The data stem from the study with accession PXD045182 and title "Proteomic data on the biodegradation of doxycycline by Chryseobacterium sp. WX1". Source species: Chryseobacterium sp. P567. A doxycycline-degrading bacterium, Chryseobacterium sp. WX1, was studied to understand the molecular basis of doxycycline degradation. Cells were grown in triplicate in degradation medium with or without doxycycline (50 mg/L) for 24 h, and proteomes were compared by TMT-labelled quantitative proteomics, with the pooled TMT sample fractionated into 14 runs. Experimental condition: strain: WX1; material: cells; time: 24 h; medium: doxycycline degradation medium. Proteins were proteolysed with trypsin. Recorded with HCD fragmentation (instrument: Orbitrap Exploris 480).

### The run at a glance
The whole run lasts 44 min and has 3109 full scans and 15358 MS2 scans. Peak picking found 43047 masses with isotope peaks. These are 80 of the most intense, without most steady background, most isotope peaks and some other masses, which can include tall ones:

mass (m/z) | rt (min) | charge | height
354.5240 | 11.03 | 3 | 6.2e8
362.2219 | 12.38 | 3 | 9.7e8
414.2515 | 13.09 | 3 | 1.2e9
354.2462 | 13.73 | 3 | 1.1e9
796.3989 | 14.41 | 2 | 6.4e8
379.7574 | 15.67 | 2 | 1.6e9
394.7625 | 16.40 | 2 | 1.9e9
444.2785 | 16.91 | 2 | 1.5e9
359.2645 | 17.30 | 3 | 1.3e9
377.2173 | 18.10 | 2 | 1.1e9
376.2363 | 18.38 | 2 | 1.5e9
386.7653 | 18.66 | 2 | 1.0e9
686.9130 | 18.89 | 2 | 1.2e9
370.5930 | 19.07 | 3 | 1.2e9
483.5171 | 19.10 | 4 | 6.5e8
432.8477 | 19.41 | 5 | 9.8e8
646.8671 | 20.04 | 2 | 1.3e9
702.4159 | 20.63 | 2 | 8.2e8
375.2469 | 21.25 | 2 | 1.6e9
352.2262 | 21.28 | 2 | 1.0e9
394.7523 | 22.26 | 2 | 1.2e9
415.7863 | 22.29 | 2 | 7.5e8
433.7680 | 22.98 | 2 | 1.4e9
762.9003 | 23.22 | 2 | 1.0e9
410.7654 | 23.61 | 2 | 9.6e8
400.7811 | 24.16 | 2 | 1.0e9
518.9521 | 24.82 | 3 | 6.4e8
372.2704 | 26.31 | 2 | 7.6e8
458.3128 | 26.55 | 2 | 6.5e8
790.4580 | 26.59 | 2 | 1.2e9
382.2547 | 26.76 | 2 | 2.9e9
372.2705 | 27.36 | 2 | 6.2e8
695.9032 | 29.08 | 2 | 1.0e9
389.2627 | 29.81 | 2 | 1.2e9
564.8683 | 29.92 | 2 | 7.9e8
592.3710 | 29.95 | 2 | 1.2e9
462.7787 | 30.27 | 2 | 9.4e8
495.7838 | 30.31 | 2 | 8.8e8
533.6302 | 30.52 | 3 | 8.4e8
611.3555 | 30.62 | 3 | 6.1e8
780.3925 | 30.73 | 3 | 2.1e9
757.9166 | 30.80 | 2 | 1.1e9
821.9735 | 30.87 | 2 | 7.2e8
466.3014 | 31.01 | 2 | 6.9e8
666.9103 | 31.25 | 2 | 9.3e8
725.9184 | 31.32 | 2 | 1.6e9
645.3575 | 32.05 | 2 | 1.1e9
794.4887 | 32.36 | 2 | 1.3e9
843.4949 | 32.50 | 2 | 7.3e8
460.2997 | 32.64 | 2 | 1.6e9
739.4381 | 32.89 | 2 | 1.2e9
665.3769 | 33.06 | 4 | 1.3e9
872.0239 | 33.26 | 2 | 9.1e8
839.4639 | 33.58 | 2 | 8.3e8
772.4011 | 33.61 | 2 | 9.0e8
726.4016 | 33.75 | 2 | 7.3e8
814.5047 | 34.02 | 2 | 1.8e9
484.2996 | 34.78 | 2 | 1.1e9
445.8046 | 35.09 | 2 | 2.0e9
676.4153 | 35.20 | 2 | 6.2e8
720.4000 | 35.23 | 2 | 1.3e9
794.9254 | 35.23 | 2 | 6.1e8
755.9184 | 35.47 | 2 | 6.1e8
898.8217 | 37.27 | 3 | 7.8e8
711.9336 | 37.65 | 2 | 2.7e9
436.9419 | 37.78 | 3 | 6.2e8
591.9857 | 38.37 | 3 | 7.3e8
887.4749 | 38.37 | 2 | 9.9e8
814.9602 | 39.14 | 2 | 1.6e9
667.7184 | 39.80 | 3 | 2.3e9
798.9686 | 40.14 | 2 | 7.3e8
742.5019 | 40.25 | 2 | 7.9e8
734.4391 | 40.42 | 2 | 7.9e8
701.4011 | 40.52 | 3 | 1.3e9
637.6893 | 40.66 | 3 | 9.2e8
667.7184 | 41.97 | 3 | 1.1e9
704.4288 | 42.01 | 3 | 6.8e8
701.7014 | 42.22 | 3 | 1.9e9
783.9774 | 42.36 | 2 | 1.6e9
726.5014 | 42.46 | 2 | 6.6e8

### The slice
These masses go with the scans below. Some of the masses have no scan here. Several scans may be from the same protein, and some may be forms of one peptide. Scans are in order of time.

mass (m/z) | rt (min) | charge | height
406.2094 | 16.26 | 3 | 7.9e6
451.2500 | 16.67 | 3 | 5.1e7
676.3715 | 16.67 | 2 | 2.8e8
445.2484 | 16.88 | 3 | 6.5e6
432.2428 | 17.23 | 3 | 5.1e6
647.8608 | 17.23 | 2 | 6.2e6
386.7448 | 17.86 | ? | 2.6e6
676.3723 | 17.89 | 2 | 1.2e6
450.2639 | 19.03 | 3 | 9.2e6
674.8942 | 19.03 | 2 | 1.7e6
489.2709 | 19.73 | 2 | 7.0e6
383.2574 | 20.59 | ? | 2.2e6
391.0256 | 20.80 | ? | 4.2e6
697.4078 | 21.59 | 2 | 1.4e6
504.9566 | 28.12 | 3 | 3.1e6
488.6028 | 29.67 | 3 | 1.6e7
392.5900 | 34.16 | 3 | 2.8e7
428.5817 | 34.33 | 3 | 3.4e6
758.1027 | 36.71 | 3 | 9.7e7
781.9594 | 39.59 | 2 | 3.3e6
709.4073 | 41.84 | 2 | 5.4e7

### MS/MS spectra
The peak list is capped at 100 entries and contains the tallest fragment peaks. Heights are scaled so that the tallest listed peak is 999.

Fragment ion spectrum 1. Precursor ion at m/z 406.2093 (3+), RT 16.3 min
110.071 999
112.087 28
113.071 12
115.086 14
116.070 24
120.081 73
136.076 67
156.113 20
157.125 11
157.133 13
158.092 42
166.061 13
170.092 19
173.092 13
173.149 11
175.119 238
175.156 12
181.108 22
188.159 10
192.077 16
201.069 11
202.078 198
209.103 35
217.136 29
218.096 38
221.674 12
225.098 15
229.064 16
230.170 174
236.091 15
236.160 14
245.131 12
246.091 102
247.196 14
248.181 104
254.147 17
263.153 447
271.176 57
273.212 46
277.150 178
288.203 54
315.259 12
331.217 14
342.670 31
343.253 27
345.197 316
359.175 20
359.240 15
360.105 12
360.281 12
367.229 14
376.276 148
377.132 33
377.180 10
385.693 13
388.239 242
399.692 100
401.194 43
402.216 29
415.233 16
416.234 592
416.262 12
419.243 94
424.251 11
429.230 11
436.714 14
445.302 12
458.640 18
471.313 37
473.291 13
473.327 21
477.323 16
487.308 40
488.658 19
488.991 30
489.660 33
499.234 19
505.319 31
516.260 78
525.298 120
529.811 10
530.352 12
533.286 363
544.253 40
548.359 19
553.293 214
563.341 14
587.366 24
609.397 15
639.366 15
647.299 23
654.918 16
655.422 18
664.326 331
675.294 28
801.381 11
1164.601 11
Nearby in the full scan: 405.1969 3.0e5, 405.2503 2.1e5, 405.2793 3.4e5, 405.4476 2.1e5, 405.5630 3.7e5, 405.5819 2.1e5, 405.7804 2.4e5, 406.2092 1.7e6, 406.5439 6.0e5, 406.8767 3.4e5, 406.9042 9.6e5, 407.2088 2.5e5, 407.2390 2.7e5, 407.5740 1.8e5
Interpretation: [TMT6plex]-DAHMNMIR
Estimated probability: 0.99
Source protein: Beta-mannosidase B (EG352_22230, A0AAD0YZ82, Chryseobacterium indologenes)
Assigned peaks: Imm-H at 110.071, Imm-R-NH3 at 112.087, y1-NH3 at 158.092, y1 at 175.119, internal-AH-CO at 181.108, internal-AH at 209.103, internal-MI-CO at 217.136, internal-MN-CO at 218.096, intact tag at 230.170, internal-MI at 245.131, internal-MN at 246.091, y2-NH3 at 271.176, b3^2+ at 277.150, y2 at 288.203, b4^2+ at 342.670, b1 at 345.197, internal-NMI at 359.175, internal-MNM at 377.132, a2 at 388.239, b5^2+ at 399.692, y6^2+ at 401.194, y3-NH3 at 402.216, b2 at 416.234, y3 at 419.243, y7^2+ at 436.714, y4-NH3 at 516.260, a3 at 525.298, y4 at 533.286, b3 at 553.293, y5-NH3 at 647.299, y5 at 664.326, y6 at 801.381

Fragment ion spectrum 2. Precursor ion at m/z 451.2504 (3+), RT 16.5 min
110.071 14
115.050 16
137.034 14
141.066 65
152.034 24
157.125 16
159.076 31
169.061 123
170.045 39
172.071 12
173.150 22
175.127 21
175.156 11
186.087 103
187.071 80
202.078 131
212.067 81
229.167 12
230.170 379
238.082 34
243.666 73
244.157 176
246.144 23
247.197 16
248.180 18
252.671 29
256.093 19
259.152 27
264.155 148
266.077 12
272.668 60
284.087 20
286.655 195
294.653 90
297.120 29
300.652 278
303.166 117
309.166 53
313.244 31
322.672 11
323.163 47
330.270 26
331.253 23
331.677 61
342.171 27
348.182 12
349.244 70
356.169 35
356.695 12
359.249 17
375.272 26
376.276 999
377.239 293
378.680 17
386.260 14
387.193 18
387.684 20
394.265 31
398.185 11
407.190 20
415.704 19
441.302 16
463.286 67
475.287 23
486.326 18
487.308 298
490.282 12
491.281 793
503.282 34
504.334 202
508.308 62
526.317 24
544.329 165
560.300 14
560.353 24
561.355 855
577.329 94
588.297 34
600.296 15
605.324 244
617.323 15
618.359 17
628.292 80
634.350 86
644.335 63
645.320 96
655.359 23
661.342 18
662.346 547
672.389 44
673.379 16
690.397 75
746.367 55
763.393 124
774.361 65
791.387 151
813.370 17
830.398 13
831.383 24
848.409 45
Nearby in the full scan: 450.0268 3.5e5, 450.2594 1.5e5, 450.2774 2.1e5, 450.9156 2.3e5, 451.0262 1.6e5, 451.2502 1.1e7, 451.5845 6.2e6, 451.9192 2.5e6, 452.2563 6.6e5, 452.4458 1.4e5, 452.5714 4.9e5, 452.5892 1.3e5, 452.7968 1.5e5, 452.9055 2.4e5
Interpretation: [TMT6plex]-FNNGEGQK[TMT6plex]
Estimated probability: 0.99
Source protein: a variant or close relative of Uncharacterized protein (EG352_20525, A0A1Z3VX22, Chryseobacterium indologenes)
Assigned peaks: internal-GE-CO at 159.076, internal-GE-H2O at 169.061, internal-NG at 172.071, internal-GQ at 186.087, internal-GE at 187.071, intact tag at 230.170, y2-NH3^2+ at 244.157, y2^2+ at 252.671, y3-NH3^2+ at 272.668, a1 at 349.244, y1-NH3 at 359.249, y1 at 376.276, b1 at 377.239, a2 at 463.286, y2-H2O at 486.326, y2-NH3 at 487.308, b2 at 491.281, y2 at 504.334, y3-NH3 at 544.329, y3 at 561.355, a3 at 577.329, b3-NH3 at 588.297, b3 at 605.324, a4 at 634.350, b4-H2O at 644.335, b4-NH3 at 645.320, b4 at 662.346, y4-H2O at 672.389, y4 at 690.397, a5 at 763.393, b5-NH3 at 774.361, b5 at 791.387, b6-H2O at 830.398, b6-NH3 at 831.383, b6 at 848.409

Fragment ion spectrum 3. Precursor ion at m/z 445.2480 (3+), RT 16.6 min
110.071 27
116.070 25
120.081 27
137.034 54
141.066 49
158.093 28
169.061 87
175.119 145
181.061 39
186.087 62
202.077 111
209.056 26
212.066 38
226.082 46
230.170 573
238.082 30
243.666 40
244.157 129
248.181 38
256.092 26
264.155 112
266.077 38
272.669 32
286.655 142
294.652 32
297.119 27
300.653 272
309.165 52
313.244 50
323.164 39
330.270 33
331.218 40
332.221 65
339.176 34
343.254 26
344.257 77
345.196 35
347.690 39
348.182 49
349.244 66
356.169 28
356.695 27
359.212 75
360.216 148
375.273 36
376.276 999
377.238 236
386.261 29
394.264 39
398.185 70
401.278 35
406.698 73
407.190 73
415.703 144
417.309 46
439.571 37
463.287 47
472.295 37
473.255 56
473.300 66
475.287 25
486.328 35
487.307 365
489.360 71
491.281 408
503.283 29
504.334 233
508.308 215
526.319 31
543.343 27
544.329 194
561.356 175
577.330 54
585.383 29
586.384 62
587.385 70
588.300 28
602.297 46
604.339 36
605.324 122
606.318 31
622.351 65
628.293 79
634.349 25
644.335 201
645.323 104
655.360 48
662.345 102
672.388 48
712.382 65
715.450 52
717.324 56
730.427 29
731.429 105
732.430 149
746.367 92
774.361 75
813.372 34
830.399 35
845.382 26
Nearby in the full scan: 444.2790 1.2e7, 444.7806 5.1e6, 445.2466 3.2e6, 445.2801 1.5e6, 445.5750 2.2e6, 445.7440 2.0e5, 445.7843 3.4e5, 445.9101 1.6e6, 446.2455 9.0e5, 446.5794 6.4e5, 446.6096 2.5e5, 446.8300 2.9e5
Compared with scan 2, this peptide measures about 18.01 Da lighter. Recurring here: scan 2's b1, b2, b3, b4, y1, y2 and y3. Moved by the same mass: that scan's b6 to 830.399, y4 to 672.388.
Interpretation: [TMT6plex]-FNNGE[Dehydrated]GQK[TMT6plex]
Estimated probability: 0.90
Source protein: a variant or close relative of Uncharacterized protein (EG352_20525, A0A1Z3VX22, Chryseobacterium indologenes)
Assigned peaks: Imm-F at 120.081, internal-GE[Dehydrated]-CO at 141.066, internal-GQ-CO at 158.093, internal-GE[Dehydrated] at 169.061, internal-GQ at 186.087, internal-GE[Dehydrated]G at 226.082, intact tag at 230.170, y2-NH3^2+ at 244.157, y3-NH3^2+ at 272.669, internal-E[Dehydrated]GQ at 297.119, a1 at 349.244, y5-NH3^2+ at 356.695, y1 at 376.276, b1 at 377.238, precursor-NH3^3+ at 439.571, a2 at 463.287, y2-NH3 at 487.307, b2 at 491.281, y2 at 504.334, y3-H2O at 543.343, y3-NH3 at 544.329, y3 at 561.356, a3 at 577.330, b3-NH3 at 588.300, b3 at 605.324, a4 at 634.349, b4-H2O at 644.335, b4-NH3 at 645.323, y4-NH3 at 655.360, b4 at 662.345, y4 at 672.388, y5-NH3 at 712.382, b6-NH3 at 813.372, b6 at 830.399

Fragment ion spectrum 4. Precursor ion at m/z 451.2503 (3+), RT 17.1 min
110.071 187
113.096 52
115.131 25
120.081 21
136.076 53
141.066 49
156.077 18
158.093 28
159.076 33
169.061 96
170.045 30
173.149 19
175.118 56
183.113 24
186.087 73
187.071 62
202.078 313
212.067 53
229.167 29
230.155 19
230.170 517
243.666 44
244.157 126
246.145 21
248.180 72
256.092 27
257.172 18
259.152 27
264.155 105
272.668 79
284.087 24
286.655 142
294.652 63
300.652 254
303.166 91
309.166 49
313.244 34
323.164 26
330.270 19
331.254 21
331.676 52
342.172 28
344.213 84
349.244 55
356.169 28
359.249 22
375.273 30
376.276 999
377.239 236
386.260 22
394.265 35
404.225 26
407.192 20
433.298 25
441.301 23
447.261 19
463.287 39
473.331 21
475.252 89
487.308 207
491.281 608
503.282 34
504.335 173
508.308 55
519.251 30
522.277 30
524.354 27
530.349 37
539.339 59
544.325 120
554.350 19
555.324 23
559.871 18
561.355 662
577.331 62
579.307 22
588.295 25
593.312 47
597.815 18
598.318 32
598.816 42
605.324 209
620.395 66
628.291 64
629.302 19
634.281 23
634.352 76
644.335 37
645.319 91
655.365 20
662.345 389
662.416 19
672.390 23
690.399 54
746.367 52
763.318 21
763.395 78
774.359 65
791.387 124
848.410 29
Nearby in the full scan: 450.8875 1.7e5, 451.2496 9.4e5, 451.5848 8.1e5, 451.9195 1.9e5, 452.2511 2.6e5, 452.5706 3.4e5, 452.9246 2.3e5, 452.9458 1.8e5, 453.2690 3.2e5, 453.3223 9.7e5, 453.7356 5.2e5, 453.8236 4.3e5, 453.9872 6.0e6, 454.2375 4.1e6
Same precursor as scan 2. The peaks in common include scan 2's b3, b4, b5, b6, y1, y2, y3 and y4.
Interpretation: [TMT6plex]-FNNGEGQK[TMT6plex]
Estimated probability: 0.99
Source protein: a variant or close relative of Uncharacterized protein (EG352_20525, A0A1Z3VX22, Chryseobacterium indologenes)
Assigned peaks: Imm-F at 120.081, internal-GQ-CO at 158.093, internal-GE-CO at 159.076, internal-GE-H2O at 169.061, internal-GQ at 186.087, internal-GE at 187.071, intact tag at 230.170, y2-NH3^2+ at 244.157, y3-NH3^2+ at 272.668, a1 at 349.244, y1-NH3 at 359.249, y1 at 376.276, b1 at 377.239, a2 at 463.287, y2-NH3 at 487.308, b2 at 491.281, y2 at 504.335, y3-NH3 at 544.325, y3 at 561.355, a3 at 577.331, b3-NH3 at 588.295, b3 at 605.324, a4 at 634.352, b4-H2O at 644.335, b4-NH3 at 645.319, b4 at 662.345, y4-H2O at 672.390, y4 at 690.399, a5 at 763.395, b5-NH3 at 774.359, b5 at 791.387, b6 at 848.410

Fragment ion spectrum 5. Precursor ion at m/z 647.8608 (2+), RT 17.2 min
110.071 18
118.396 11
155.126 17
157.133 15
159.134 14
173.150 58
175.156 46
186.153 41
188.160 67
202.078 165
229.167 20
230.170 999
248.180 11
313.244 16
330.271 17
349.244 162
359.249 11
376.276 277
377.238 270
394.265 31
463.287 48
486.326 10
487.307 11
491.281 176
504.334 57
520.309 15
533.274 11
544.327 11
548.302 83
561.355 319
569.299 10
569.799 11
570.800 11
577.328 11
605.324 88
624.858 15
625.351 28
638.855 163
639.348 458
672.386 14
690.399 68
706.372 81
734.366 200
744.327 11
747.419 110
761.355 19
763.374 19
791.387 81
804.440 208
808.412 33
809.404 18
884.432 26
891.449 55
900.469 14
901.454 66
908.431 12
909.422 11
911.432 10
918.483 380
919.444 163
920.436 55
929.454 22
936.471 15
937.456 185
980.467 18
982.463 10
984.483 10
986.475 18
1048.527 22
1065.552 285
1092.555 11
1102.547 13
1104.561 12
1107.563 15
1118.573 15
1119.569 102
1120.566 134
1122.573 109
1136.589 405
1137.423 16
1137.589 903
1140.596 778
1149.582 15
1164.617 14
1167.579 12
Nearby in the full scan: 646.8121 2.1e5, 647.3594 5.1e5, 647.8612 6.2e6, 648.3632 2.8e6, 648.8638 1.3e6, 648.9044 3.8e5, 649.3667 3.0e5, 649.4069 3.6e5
Interpretation: [TMT6plex]-FNGGEGQK[TMT6plex]
Estimated probability: 0.99
Source protein: Uncharacterized protein (EG352_20525, A0A1Z3VX22, Chryseobacterium indologenes)
Assigned peaks: intact tag at 230.170, a1 at 349.244, y1-NH3 at 359.249, y1 at 376.276, b1 at 377.238, a2 at 463.287, y2-H2O at 486.326, y2-NH3 at 487.307, b2 at 491.281, y2 at 504.334, a3 at 520.309, y3-NH3 at 544.327, b3 at 548.302, y3 at 561.355, a4 at 577.328, b4 at 605.324, precursor-H2O^2+ at 638.855, precursor-NH3^2+ at 639.348, y4-H2O at 672.386, y4 at 690.399, a5 at 706.372, b5 at 734.366, y5 at 747.419, b6 at 791.387, y6 at 804.440, a7 at 891.449, y7-H2O at 900.469, y7 at 918.483, b7 at 919.444

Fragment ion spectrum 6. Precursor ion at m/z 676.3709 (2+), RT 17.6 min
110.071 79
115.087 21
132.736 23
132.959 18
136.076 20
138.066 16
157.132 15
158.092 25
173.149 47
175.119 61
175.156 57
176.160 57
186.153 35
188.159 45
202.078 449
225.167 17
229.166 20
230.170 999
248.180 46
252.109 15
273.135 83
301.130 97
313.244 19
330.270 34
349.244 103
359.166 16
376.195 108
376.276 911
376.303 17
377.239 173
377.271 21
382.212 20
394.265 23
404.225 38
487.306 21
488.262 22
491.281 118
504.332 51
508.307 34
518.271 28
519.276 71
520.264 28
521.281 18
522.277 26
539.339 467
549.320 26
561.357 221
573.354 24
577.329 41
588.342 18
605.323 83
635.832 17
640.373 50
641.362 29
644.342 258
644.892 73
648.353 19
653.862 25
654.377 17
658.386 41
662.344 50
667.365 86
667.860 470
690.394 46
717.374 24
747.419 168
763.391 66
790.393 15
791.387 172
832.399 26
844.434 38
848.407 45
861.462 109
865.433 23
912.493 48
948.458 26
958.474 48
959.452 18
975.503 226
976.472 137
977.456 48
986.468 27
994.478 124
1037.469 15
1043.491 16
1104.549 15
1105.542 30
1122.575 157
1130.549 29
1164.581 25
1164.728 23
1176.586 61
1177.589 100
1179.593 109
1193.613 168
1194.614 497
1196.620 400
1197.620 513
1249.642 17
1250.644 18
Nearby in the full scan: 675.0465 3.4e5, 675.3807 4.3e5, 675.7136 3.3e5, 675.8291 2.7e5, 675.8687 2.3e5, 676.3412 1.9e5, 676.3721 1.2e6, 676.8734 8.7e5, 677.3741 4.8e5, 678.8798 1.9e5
The same neutral mass as scan 4, in a different charge state. The peaks in common include that scan's b3, b4, b5, b6, y1, y2, y3 and y4.
Interpretation: [TMT6plex]-FNNGEGQK[TMT6plex]
Estimated probability: 0.99
Source protein: a variant or close relative of Uncharacterized protein (EG352_20525, A0A1Z3VX22, Chryseobacterium indologenes)
Assigned peaks: intact tag at 230.170, a1 at 349.244, y1 at 376.276, b1 at 377.239, y2-NH3 at 487.306, y7^2+ at 488.262, b2 at 491.281, y2 at 504.332, y3 at 561.357, a3 at 577.329, b3 at 605.323, b4-H2O at 644.342, b4 at 662.344, precursor-H2O^2+ at 667.365, precursor-NH3^2+ at 667.860, y4 at 690.394, y5 at 747.419, a5 at 763.391, b5 at 791.387, y6-NH3 at 844.434, b6 at 848.407, y6 at 861.462, b7-NH3 at 959.452, y7 at 975.503, b7 at 976.472

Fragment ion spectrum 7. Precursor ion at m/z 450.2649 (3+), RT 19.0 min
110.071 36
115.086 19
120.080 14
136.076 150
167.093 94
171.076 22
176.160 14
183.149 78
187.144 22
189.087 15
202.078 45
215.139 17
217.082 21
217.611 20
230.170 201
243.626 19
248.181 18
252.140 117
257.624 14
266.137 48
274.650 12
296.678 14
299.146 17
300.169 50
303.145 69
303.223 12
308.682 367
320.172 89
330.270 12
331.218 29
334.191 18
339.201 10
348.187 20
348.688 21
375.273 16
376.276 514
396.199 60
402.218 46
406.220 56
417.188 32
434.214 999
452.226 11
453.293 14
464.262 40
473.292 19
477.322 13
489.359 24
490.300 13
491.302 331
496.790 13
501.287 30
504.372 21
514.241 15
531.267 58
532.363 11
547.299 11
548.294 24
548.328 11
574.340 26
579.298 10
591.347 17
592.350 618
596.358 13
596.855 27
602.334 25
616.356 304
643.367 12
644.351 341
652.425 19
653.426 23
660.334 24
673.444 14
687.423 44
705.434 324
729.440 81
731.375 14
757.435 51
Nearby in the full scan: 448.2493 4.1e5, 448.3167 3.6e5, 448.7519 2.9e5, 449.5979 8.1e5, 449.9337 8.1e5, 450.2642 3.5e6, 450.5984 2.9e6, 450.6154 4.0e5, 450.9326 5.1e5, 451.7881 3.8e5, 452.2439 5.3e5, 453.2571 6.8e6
Interpretation: YRNPIITDK[TMT6plex]
Estimated probability: 0.99
Source protein: Glutamine--fructose-6-phosphate aminotransferase [isomerizing] (glmS, A0A411DPV4, Chryseobacterium indologenes)
Assigned peaks: Imm-Y at 136.076, internal-IT-CO at 187.144, internal-TD-CO at 189.087, internal-IT at 215.139, internal-TD at 217.082, b3^2+ at 217.611, intact tag at 230.170, b4-NH3^2+ at 257.624, b4^2+ at 266.137, y3^2+ at 296.678, b2-NH3 at 303.145, b2 at 320.172, y1 at 376.276, a3 at 406.220, b3-NH3 at 417.188, b3 at 434.214, y2-H2O at 473.292, y2 at 491.302, b4-NH3 at 514.241, b4 at 531.267, y3-H2O at 574.340, y3 at 592.350, a5 at 616.356, b5 at 644.351, y4-H2O at 687.423, y4 at 705.434, a6 at 729.440, b6 at 757.435

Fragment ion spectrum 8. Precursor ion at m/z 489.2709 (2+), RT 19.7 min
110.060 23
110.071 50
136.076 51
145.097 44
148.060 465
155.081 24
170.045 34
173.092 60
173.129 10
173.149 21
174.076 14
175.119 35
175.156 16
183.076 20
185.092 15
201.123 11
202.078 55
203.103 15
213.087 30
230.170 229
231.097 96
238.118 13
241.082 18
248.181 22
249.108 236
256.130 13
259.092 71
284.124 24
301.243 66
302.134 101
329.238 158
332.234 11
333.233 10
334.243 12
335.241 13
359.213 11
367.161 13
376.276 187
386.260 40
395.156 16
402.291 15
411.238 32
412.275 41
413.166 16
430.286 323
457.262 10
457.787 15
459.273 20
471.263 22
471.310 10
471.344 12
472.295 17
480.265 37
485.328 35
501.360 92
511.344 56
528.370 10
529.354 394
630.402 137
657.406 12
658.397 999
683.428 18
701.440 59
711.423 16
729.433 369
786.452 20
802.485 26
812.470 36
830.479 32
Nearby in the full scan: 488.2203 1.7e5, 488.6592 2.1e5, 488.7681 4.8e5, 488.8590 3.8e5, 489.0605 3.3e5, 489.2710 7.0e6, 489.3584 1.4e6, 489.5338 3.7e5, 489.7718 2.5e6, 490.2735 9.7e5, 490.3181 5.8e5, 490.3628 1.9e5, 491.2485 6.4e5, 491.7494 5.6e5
Interpretation: [TMT6plex]-VTVEATE
Estimated probability: 0.99
Source protein: Uncharacterized protein (EG352_20525, A0A1Z3VX22, Chryseobacterium indologenes)
Assigned peaks: internal-AT-CO at 145.097, y1 at 148.060, internal-AT-H2O at 155.081, internal-AT at 173.092, internal-TV-CO at 173.129, internal-TV at 201.123, intact tag at 230.170, y2-H2O at 231.097, y2 at 249.108, a1 at 301.243, y3-H2O at 302.134, b1 at 329.238, a2 at 402.291, b2-H2O at 412.275, b2 at 430.286, precursor-H2O^2+ at 480.265, a3 at 501.360, b3-H2O at 511.344, b3 at 529.354, a4 at 630.402, b4 at 658.397, a5 at 701.440, b5-H2O at 711.423, b5 at 729.433, a6 at 802.485, b6-H2O at 812.470, b6 at 830.479

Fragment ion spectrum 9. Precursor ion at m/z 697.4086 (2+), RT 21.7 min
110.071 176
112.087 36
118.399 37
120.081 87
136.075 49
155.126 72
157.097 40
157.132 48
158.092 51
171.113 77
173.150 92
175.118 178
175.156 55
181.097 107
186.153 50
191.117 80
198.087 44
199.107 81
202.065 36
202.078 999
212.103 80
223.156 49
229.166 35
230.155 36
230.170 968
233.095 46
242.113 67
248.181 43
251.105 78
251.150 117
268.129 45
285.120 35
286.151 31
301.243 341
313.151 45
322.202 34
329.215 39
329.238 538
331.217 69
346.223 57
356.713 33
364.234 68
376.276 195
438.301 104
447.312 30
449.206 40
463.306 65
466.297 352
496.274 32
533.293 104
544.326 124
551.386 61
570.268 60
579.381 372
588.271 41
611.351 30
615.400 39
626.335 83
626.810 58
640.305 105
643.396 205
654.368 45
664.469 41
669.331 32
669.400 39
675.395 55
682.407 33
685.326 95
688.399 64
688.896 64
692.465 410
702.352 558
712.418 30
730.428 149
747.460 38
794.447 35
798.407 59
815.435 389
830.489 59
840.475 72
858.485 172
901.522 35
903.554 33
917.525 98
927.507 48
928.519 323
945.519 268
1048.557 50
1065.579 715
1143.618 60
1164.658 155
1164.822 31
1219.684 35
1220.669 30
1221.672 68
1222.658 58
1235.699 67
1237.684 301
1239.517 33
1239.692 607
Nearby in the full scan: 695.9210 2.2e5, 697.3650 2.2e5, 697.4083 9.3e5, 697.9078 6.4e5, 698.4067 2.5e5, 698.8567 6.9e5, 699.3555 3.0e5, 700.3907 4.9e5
Interpretation: [TMT6plex]-VHLLPNTSGAR
Estimated probability: 0.99
Source protein: Thiazole synthase (thiG, A0A411DNY8, Chryseobacterium indologenes)
Assigned peaks: Imm-H at 110.071, Imm-R-NH3 at 112.087, y1-NH3 at 158.092, y1 at 175.118, internal-PN at 212.103, internal-HL-CO at 223.156, intact tag at 230.170, internal-HL at 251.150, y3-NH3 at 286.151, a1 at 301.243, internal-PNT at 313.151, b1 at 329.238, internal-HLL at 364.234, a2 at 438.301, b2 at 466.297, y10^2+ at 533.293, a3 at 551.386, b3 at 579.381, y6-NH3 at 588.271, a4 at 664.469, y7-NH3 at 685.326, precursor-H2O^2+ at 688.399, precursor-NH3^2+ at 688.896, b4 at 692.465, y7 at 702.352, y8-NH3 at 798.407, y8 at 815.435, b6 at 903.554, y9 at 928.519, y10-NH3 at 1048.557, y10 at 1065.579

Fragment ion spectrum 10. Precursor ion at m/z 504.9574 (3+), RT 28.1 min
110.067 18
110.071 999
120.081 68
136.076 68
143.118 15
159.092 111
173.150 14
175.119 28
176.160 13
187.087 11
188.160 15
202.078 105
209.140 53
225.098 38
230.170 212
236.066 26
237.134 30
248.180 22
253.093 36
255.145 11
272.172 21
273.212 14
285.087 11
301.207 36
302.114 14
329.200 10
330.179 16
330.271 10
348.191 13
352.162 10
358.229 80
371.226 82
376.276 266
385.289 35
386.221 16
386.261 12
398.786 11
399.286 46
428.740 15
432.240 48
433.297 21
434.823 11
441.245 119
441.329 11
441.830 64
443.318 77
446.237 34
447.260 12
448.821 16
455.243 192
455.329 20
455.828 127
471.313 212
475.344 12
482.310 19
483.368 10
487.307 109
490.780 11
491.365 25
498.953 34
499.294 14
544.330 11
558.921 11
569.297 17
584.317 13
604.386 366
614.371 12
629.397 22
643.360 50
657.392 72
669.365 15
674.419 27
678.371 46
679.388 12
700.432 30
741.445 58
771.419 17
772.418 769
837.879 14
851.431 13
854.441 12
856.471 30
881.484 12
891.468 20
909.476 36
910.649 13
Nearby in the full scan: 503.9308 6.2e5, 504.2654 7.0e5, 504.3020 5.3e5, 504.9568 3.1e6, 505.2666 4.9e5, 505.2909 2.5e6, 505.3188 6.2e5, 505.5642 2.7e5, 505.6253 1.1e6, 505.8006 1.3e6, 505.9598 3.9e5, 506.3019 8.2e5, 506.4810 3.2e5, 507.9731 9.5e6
Interpretation: [TMT6plex]-AGIWDHVEK[TMT6plex]
Estimated probability: 0.99
Source protein: Glutamine--fructose-6-phosphate aminotransferase [isomerizing] (glmS, A0A411DPV4, Chryseobacterium indologenes)
Assigned peaks: Imm-H at 110.071, Imm-W at 159.092, internal-HV-CO at 209.140, internal-DH-CO at 225.098, intact tag at 230.170, internal-HV at 237.134, internal-DH at 253.093, a1 at 273.212, b1 at 301.207, internal-WD at 302.114, y6^3+ at 348.191, internal-DHV at 352.162, b2 at 358.229, y4^2+ at 371.226, y1 at 376.276, y5^2+ at 428.740, a3 at 443.318, b6-H2O^2+ at 446.237, b6^2+ at 455.243, b3 at 471.313, y2-H2O at 487.307, precursor-H2O^3+ at 498.953, b8^2+ at 569.297, y3 at 604.386, a4 at 629.397, b4 at 657.392, y4 at 741.445, b5 at 772.418, y5 at 856.471, a6 at 881.484, b6-H2O at 891.468, b6 at 909.476

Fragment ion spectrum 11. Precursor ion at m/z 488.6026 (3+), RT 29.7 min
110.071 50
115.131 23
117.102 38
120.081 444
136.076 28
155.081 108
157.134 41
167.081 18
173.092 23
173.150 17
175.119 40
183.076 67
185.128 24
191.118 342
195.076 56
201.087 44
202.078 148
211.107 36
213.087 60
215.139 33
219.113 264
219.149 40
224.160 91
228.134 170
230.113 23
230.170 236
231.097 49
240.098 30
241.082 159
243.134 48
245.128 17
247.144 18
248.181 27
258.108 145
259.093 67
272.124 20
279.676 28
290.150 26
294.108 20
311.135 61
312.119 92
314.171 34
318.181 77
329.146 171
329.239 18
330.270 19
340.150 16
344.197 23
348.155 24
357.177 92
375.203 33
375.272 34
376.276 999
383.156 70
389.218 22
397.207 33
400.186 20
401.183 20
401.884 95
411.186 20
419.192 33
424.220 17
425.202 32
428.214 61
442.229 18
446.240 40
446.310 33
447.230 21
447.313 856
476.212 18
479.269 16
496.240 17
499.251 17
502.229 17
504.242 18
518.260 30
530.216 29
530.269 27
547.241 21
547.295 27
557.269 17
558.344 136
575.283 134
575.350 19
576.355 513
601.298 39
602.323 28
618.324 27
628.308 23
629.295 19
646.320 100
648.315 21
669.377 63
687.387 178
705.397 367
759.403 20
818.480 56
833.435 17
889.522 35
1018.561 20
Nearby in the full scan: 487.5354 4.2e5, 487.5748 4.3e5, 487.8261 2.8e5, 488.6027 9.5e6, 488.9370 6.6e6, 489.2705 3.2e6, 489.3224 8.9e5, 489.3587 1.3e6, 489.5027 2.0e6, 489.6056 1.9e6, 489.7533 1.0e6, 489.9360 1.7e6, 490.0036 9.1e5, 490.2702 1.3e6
Interpretation: no peptide assigned

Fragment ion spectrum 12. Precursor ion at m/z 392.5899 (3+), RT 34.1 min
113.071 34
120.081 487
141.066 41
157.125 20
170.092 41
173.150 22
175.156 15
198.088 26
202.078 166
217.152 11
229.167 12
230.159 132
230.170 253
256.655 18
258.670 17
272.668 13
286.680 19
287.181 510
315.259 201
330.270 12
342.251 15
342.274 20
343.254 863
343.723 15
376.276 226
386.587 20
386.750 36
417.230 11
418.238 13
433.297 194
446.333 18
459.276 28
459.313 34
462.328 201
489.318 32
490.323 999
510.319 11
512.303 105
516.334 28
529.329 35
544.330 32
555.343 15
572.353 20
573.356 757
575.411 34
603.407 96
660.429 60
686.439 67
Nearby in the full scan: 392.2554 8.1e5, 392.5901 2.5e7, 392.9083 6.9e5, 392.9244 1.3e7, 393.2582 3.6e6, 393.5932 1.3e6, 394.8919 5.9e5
Interpretation: [TMT6plex]-LFLGT[Dehydrated]GK[TMT6plex]
Estimated probability: 0.90
Source protein: Thiazole synthase (thiG, A0A411DNY8, Chryseobacterium indologenes)
Assigned peaks: internal-GT[Dehydrated]-CO at 113.071, Imm-F at 120.081, internal-GT[Dehydrated] at 141.066, internal-GT[Dehydrated]G at 198.088, y2^2+ at 217.152, intact tag at 230.170, y3^2+ at 258.670, y4^2+ at 287.181, a1 at 315.259, b1 at 343.254, y5^2+ at 343.723, y1 at 376.276, precursor-H2O^3+ at 386.587, y2 at 433.297, a2 at 462.328, b2 at 490.323, y3 at 516.334, y4-H2O at 555.343, y4 at 573.356, a3 at 575.411, b3 at 603.407, b4 at 660.429, y5 at 686.439

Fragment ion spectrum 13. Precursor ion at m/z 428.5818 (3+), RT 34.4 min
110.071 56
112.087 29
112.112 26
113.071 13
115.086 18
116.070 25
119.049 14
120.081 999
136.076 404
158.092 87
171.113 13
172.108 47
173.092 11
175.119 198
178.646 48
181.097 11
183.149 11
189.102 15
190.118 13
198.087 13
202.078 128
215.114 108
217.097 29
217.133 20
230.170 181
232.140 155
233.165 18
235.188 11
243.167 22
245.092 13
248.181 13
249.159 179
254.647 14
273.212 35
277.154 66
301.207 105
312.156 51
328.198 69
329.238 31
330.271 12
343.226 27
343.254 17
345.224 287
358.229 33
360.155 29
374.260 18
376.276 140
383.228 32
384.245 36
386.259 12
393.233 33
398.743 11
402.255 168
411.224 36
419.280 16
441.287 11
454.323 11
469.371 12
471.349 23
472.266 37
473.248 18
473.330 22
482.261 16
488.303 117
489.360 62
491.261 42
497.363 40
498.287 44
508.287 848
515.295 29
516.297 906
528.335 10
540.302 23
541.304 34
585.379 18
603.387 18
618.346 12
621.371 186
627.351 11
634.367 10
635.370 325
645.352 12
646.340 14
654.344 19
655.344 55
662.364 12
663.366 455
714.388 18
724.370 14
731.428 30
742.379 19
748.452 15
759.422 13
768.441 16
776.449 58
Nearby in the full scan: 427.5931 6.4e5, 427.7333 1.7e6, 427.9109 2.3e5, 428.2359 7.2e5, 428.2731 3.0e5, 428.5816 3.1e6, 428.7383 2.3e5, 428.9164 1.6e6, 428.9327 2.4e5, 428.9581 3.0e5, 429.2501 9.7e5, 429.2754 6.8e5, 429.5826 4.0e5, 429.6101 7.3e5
Interpretation: [TMT6plex]-ATNFLYLGR
Estimated probability: 0.99
Source protein: Glutamine--fructose-6-phosphate aminotransferase [isomerizing] (glmS, A0A411DPV4, Chryseobacterium indologenes)
Assigned peaks: Imm-R-NH3 at 112.087, Imm-F at 120.081, Imm-Y at 136.076, y1-NH3 at 158.092, internal-LG at 171.113, y1 at 175.119, y2-NH3 at 215.114, intact tag at 230.170, y2 at 232.140, internal-LY-CO at 249.159, y4^2+ at 254.647, a1 at 273.212, internal-LY at 277.154, b1 at 301.207, y3-NH3 at 328.198, y3 at 345.224, a2 at 374.260, b2-H2O at 384.245, b2 at 402.255, a3 at 488.303, y4-NH3 at 491.261, b3-H2O at 498.287, y4 at 508.287, b3 at 516.297, y5 at 621.371, a4 at 635.370, b4-H2O at 645.352, b4-NH3 at 646.340, b4 at 663.366, a5 at 748.452, b5-NH3 at 759.422, y6 at 768.441, b5 at 776.449

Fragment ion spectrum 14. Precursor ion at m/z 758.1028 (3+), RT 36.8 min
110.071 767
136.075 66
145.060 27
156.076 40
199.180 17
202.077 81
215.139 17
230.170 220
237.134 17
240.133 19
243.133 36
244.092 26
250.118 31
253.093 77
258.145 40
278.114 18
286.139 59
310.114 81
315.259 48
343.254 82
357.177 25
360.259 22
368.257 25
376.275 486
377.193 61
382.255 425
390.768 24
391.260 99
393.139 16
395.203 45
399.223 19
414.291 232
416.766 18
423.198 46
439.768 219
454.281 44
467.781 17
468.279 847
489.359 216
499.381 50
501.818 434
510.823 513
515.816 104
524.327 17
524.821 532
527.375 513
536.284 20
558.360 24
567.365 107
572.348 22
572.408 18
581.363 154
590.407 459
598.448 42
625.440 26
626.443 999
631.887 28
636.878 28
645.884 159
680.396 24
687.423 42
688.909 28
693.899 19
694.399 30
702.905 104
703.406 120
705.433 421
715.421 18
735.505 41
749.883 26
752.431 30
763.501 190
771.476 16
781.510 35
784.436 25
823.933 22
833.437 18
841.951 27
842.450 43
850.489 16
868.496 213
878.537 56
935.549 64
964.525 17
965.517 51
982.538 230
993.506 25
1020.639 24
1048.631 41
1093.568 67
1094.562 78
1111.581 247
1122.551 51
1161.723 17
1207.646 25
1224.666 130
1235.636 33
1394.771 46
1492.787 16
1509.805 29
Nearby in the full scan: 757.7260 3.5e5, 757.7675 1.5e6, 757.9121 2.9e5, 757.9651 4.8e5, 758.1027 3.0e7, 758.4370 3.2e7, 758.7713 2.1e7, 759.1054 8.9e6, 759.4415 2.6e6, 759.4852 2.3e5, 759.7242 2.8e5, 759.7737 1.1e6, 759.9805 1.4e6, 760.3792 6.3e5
Interpretation: [TMT6plex]-IAIVHN[Deamidated]GIIENYDTIK[TMT6plex]
Estimated probability: 0.65
Close rivals: [TMT6plex]-IALVHN[Deamidated]GIIENYDTIK[TMT6plex] - 0.30
Mass alone cannot separate the I and L versions.
Source protein: Glutamine--fructose-6-phosphate aminotransferase [isomerizing] (glmS, A0A411DPV4, Chryseobacterium indologenes)
Assigned peaks under the best match: Imm-H at 110.071, Imm-Y at 136.075, internal-TI at 215.139, intact tag at 230.170, internal-VH at 237.134, internal-IE at 243.133, internal-EN at 244.092, internal-NY-CO at 250.118, internal-HN[Deamidated] at 253.093, internal-NY at 278.114, internal-N[Deamidated]GI at 286.139, internal-HN[Deamidated]G at 310.114, a1 at 315.259, b1 at 343.254, internal-IEN at 357.177, y1 at 376.275, b5^2+ at 382.255, internal-NYD at 393.139, internal-N[Deamidated]GII at 399.223, b2 at 414.291, internal-HN[Deamidated]GI at 423.198, b6^2+ at 439.768, b7^2+ at 468.279, y2 at 489.359, a3 at 499.381, b8-H2O^2+ at 515.816, b8^2+ at 524.821, b3 at 527.375, b9^2+ at 581.363, y3 at 590.407, a4 at 598.448, b4 at 626.443, b10-H2O^2+ at 636.878, b10^2+ at 645.884, y4-H2O at 687.423, b11-H2O^2+ at 693.899, b11-H2O^2+ 13C at 694.399, b11^2+ at 702.905, b11^2+ 13C at 703.406, y4 at 705.433, a5 at 735.505, precursor-NH3^3+ at 752.431, b5 at 763.501, b12^2+ at 784.436, y12^2+ at 823.933, b13-NH3^2+ at 833.437, b13^2+ at 841.951, b13^2+ 13C at 842.450, y5-H2O at 850.489, y5 at 868.496, b6 at 878.537, b7 at 935.549, y6-H2O at 964.525, y6 at 982.538, a8 at 1020.639, b8 at 1048.631, y7-H2O at 1093.568, y7-NH3 at 1094.562, y7 at 1111.581, b9 at 1161.723, y8-NH3 at 1207.646, y8 at 1224.666, y10 at 1394.771, y11 at 1509.805

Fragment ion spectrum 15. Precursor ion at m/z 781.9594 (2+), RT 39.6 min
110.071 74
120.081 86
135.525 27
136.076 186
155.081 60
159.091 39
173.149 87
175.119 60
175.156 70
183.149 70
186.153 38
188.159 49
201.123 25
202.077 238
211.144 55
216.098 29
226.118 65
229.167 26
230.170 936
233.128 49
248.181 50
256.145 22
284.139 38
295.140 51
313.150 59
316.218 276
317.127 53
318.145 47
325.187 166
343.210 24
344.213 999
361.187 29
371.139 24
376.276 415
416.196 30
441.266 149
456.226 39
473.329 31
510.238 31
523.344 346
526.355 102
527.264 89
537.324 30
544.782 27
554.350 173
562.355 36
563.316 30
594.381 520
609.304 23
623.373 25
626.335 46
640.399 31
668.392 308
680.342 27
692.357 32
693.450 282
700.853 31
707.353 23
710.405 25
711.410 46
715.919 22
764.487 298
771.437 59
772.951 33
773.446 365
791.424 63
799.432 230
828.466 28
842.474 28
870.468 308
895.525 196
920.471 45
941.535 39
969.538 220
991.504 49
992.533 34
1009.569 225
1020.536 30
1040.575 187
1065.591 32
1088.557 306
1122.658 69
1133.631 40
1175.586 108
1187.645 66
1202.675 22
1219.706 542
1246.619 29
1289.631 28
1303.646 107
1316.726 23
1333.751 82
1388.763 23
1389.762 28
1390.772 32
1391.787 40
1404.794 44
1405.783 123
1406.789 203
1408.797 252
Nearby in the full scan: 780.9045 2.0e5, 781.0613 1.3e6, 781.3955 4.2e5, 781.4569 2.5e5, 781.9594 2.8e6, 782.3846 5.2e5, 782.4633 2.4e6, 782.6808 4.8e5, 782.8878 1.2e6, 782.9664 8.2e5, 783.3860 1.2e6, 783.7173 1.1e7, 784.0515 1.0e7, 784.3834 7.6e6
Interpretation: [TMT6plex]-NPLNMAVAFK[TMT6plex]
Estimated probability: 0.99
Source protein: Thiazole synthase (thiG, A0A411DNY8, Chryseobacterium indologenes)
Assigned peaks: Imm-F at 120.081, internal-PL-CO at 183.149, internal-PL at 211.144, intact tag at 230.170, a1 at 316.218, internal-NMA at 317.127, internal-PLN at 325.187, b1 at 344.213, y1 at 376.276, internal-NMAV at 416.196, b2 at 441.266, internal-PLNM at 456.226, y2 at 523.344, a3 at 526.355, internal-PLNMA at 527.264, b3-NH3 at 537.324, b3 at 554.350, y3 at 594.381, internal-PLNMAV at 626.335, a4 at 640.399, b4 at 668.392, y4 at 693.450, y5 at 764.487, a5 at 771.437, precursor-H2O^2+ at 772.951, precursor-NH3^2+ at 773.446, b5 at 799.432, a6 at 842.474, b6 at 870.468, y6 at 895.525, b7 at 969.538, y7 at 1009.569, b8 at 1040.575, y8 at 1122.658, b9 at 1187.645, y9-NH3 at 1202.675, y9 at 1219.706

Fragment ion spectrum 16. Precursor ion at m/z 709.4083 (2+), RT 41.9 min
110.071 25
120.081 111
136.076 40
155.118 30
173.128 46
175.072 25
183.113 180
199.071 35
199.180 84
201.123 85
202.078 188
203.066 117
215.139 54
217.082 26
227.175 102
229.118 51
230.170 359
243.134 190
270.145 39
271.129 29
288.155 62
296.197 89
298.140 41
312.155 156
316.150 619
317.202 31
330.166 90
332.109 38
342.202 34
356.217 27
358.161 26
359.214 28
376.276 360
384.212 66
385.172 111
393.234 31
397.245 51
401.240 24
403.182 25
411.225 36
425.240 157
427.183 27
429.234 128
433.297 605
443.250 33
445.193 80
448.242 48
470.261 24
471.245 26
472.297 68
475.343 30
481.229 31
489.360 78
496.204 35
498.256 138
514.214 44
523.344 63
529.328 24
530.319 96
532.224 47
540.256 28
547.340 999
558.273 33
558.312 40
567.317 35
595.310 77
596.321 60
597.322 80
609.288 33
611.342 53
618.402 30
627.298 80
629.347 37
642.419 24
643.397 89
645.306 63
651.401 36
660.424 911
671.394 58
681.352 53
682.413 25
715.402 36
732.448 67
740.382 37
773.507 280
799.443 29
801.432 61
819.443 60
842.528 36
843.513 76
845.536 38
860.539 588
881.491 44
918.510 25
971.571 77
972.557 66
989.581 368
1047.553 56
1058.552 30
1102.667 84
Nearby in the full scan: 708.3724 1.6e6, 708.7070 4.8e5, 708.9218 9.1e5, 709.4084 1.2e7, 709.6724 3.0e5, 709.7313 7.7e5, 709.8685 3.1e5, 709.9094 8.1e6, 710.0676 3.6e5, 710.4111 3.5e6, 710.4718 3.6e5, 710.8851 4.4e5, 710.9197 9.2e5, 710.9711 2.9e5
Interpretation: SDILESLLNGK[TMT6plex]
Estimated probability: 0.99
Source protein: Uncharacterized protein (EG352_20525, A0A1Z3VX22, Chryseobacterium indologenes)
Assigned peaks: internal-SL-CO at 173.128, a2 at 175.072, internal-SL-H2O at 183.113, internal-ES-H2O at 199.071, internal-IL-CO at 199.180, internal-SL at 201.123, b2 at 203.066, internal-LE-CO at 215.139, internal-ES at 217.082, internal-IL at 227.175, internal-DI at 229.118, intact tag at 230.170, internal-LE at 243.134, a3 at 288.155, b3-H2O at 298.140, internal-LES-H2O at 312.155, b3 at 316.150, internal-LES at 330.166, internal-DIL at 342.202, internal-ILE at 356.217, y1 at 376.276, a4 at 401.240, b4-H2O at 411.225, b4 at 429.234, y2 at 433.297, internal-ILES at 443.250, internal-DILE at 471.245, y3-H2O at 529.328, y3-NH3 at 530.319, y3 at 547.340, b5 at 558.273, b6-H2O at 627.298, y4-NH3 at 643.397, b6 at 645.306, y4 at 660.424, b7-H2O at 740.382, y5 at 773.507, y6-H2O at 842.528, y6-NH3 at 843.513, y6 at 860.539, y7-H2O at 971.571, y7-NH3 at 972.557, y7 at 989.581, y8 at 1102.667

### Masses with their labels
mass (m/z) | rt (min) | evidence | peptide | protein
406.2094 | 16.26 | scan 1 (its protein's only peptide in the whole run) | [TMT6plex]-DAHMNMIR | Beta-mannosidase B (A0AAD0YZ82) (rests on one peptide)
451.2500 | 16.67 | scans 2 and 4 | [TMT6plex]-FNNGEGQK[TMT6plex] | a variant or close relative of Uncharacterized protein (A0A1Z3VX22)
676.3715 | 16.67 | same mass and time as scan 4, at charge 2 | [TMT6plex]-FNNGEGQK[TMT6plex] | a variant or close relative of Uncharacterized protein (A0A1Z3VX22)
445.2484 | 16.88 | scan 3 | [TMT6plex]-FNNGE[Dehydrated]GQK[TMT6plex] | a variant or close relative of Uncharacterized protein (A0A1Z3VX22)
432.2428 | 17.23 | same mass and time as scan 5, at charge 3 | [TMT6plex]-FNGGEGQK[TMT6plex] | Uncharacterized protein (A0A1Z3VX22)
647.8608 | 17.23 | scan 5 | [TMT6plex]-FNGGEGQK[TMT6plex] | Uncharacterized protein (A0A1Z3VX22)
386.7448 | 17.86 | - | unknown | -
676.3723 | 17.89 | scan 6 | [TMT6plex]-FNNGEGQK[TMT6plex] | a variant or close relative of Uncharacterized protein (A0A1Z3VX22)
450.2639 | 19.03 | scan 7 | YRNPIITDK[TMT6plex] | glmS
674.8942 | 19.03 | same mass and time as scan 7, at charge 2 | YRNPIITDK[TMT6plex] | glmS
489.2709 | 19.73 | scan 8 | [TMT6plex]-VTVEATE | Uncharacterized protein (A0A1Z3VX22)
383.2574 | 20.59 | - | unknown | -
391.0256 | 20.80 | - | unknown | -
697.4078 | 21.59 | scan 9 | [TMT6plex]-VHLLPNTSGAR | thiG
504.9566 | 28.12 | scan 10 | [TMT6plex]-AGIWDHVEK[TMT6plex] | glmS
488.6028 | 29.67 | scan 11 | unknown | -
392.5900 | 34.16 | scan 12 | [TMT6plex]-LFLGT[Dehydrated]GK[TMT6plex] | thiG
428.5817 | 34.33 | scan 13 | [TMT6plex]-ATNFLYLGR | glmS
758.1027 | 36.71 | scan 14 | [TMT6plex]-IAIVHN[Deamidated]GIIENYDTIK[TMT6plex] (I or L uncertain) | glmS
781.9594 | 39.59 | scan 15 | [TMT6plex]-NPLNMAVAFK[TMT6plex] | thiG
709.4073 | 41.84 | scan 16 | SDILESLLNGK[TMT6plex] | Uncharacterized protein (A0A1Z3VX22)

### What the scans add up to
- Scans 2, 3, 4, 5, 6, 8 and 16: 4 peptides of Uncharacterized protein (EG352_20525, A0A1Z3VX22, Chryseobacterium indologenes) or of its close relatives.
- Scans 7, 10, 13 and 14: 4 peptides of Glutamine--fructose-6-phosphate aminotransferase [isomerizing] (glmS, A0A411DPV4, Chryseobacterium indologenes). These scans cover residues 96-111, 288-296, 340-348 and 473-481 of its 617 residues.
- Scans 9, 12 and 15: 3 peptides of Thiazole synthase (thiG, A0A411DNY8, Chryseobacterium indologenes). These scans cover residues 17-23, 67-77 and 216-225 of its 258 residues.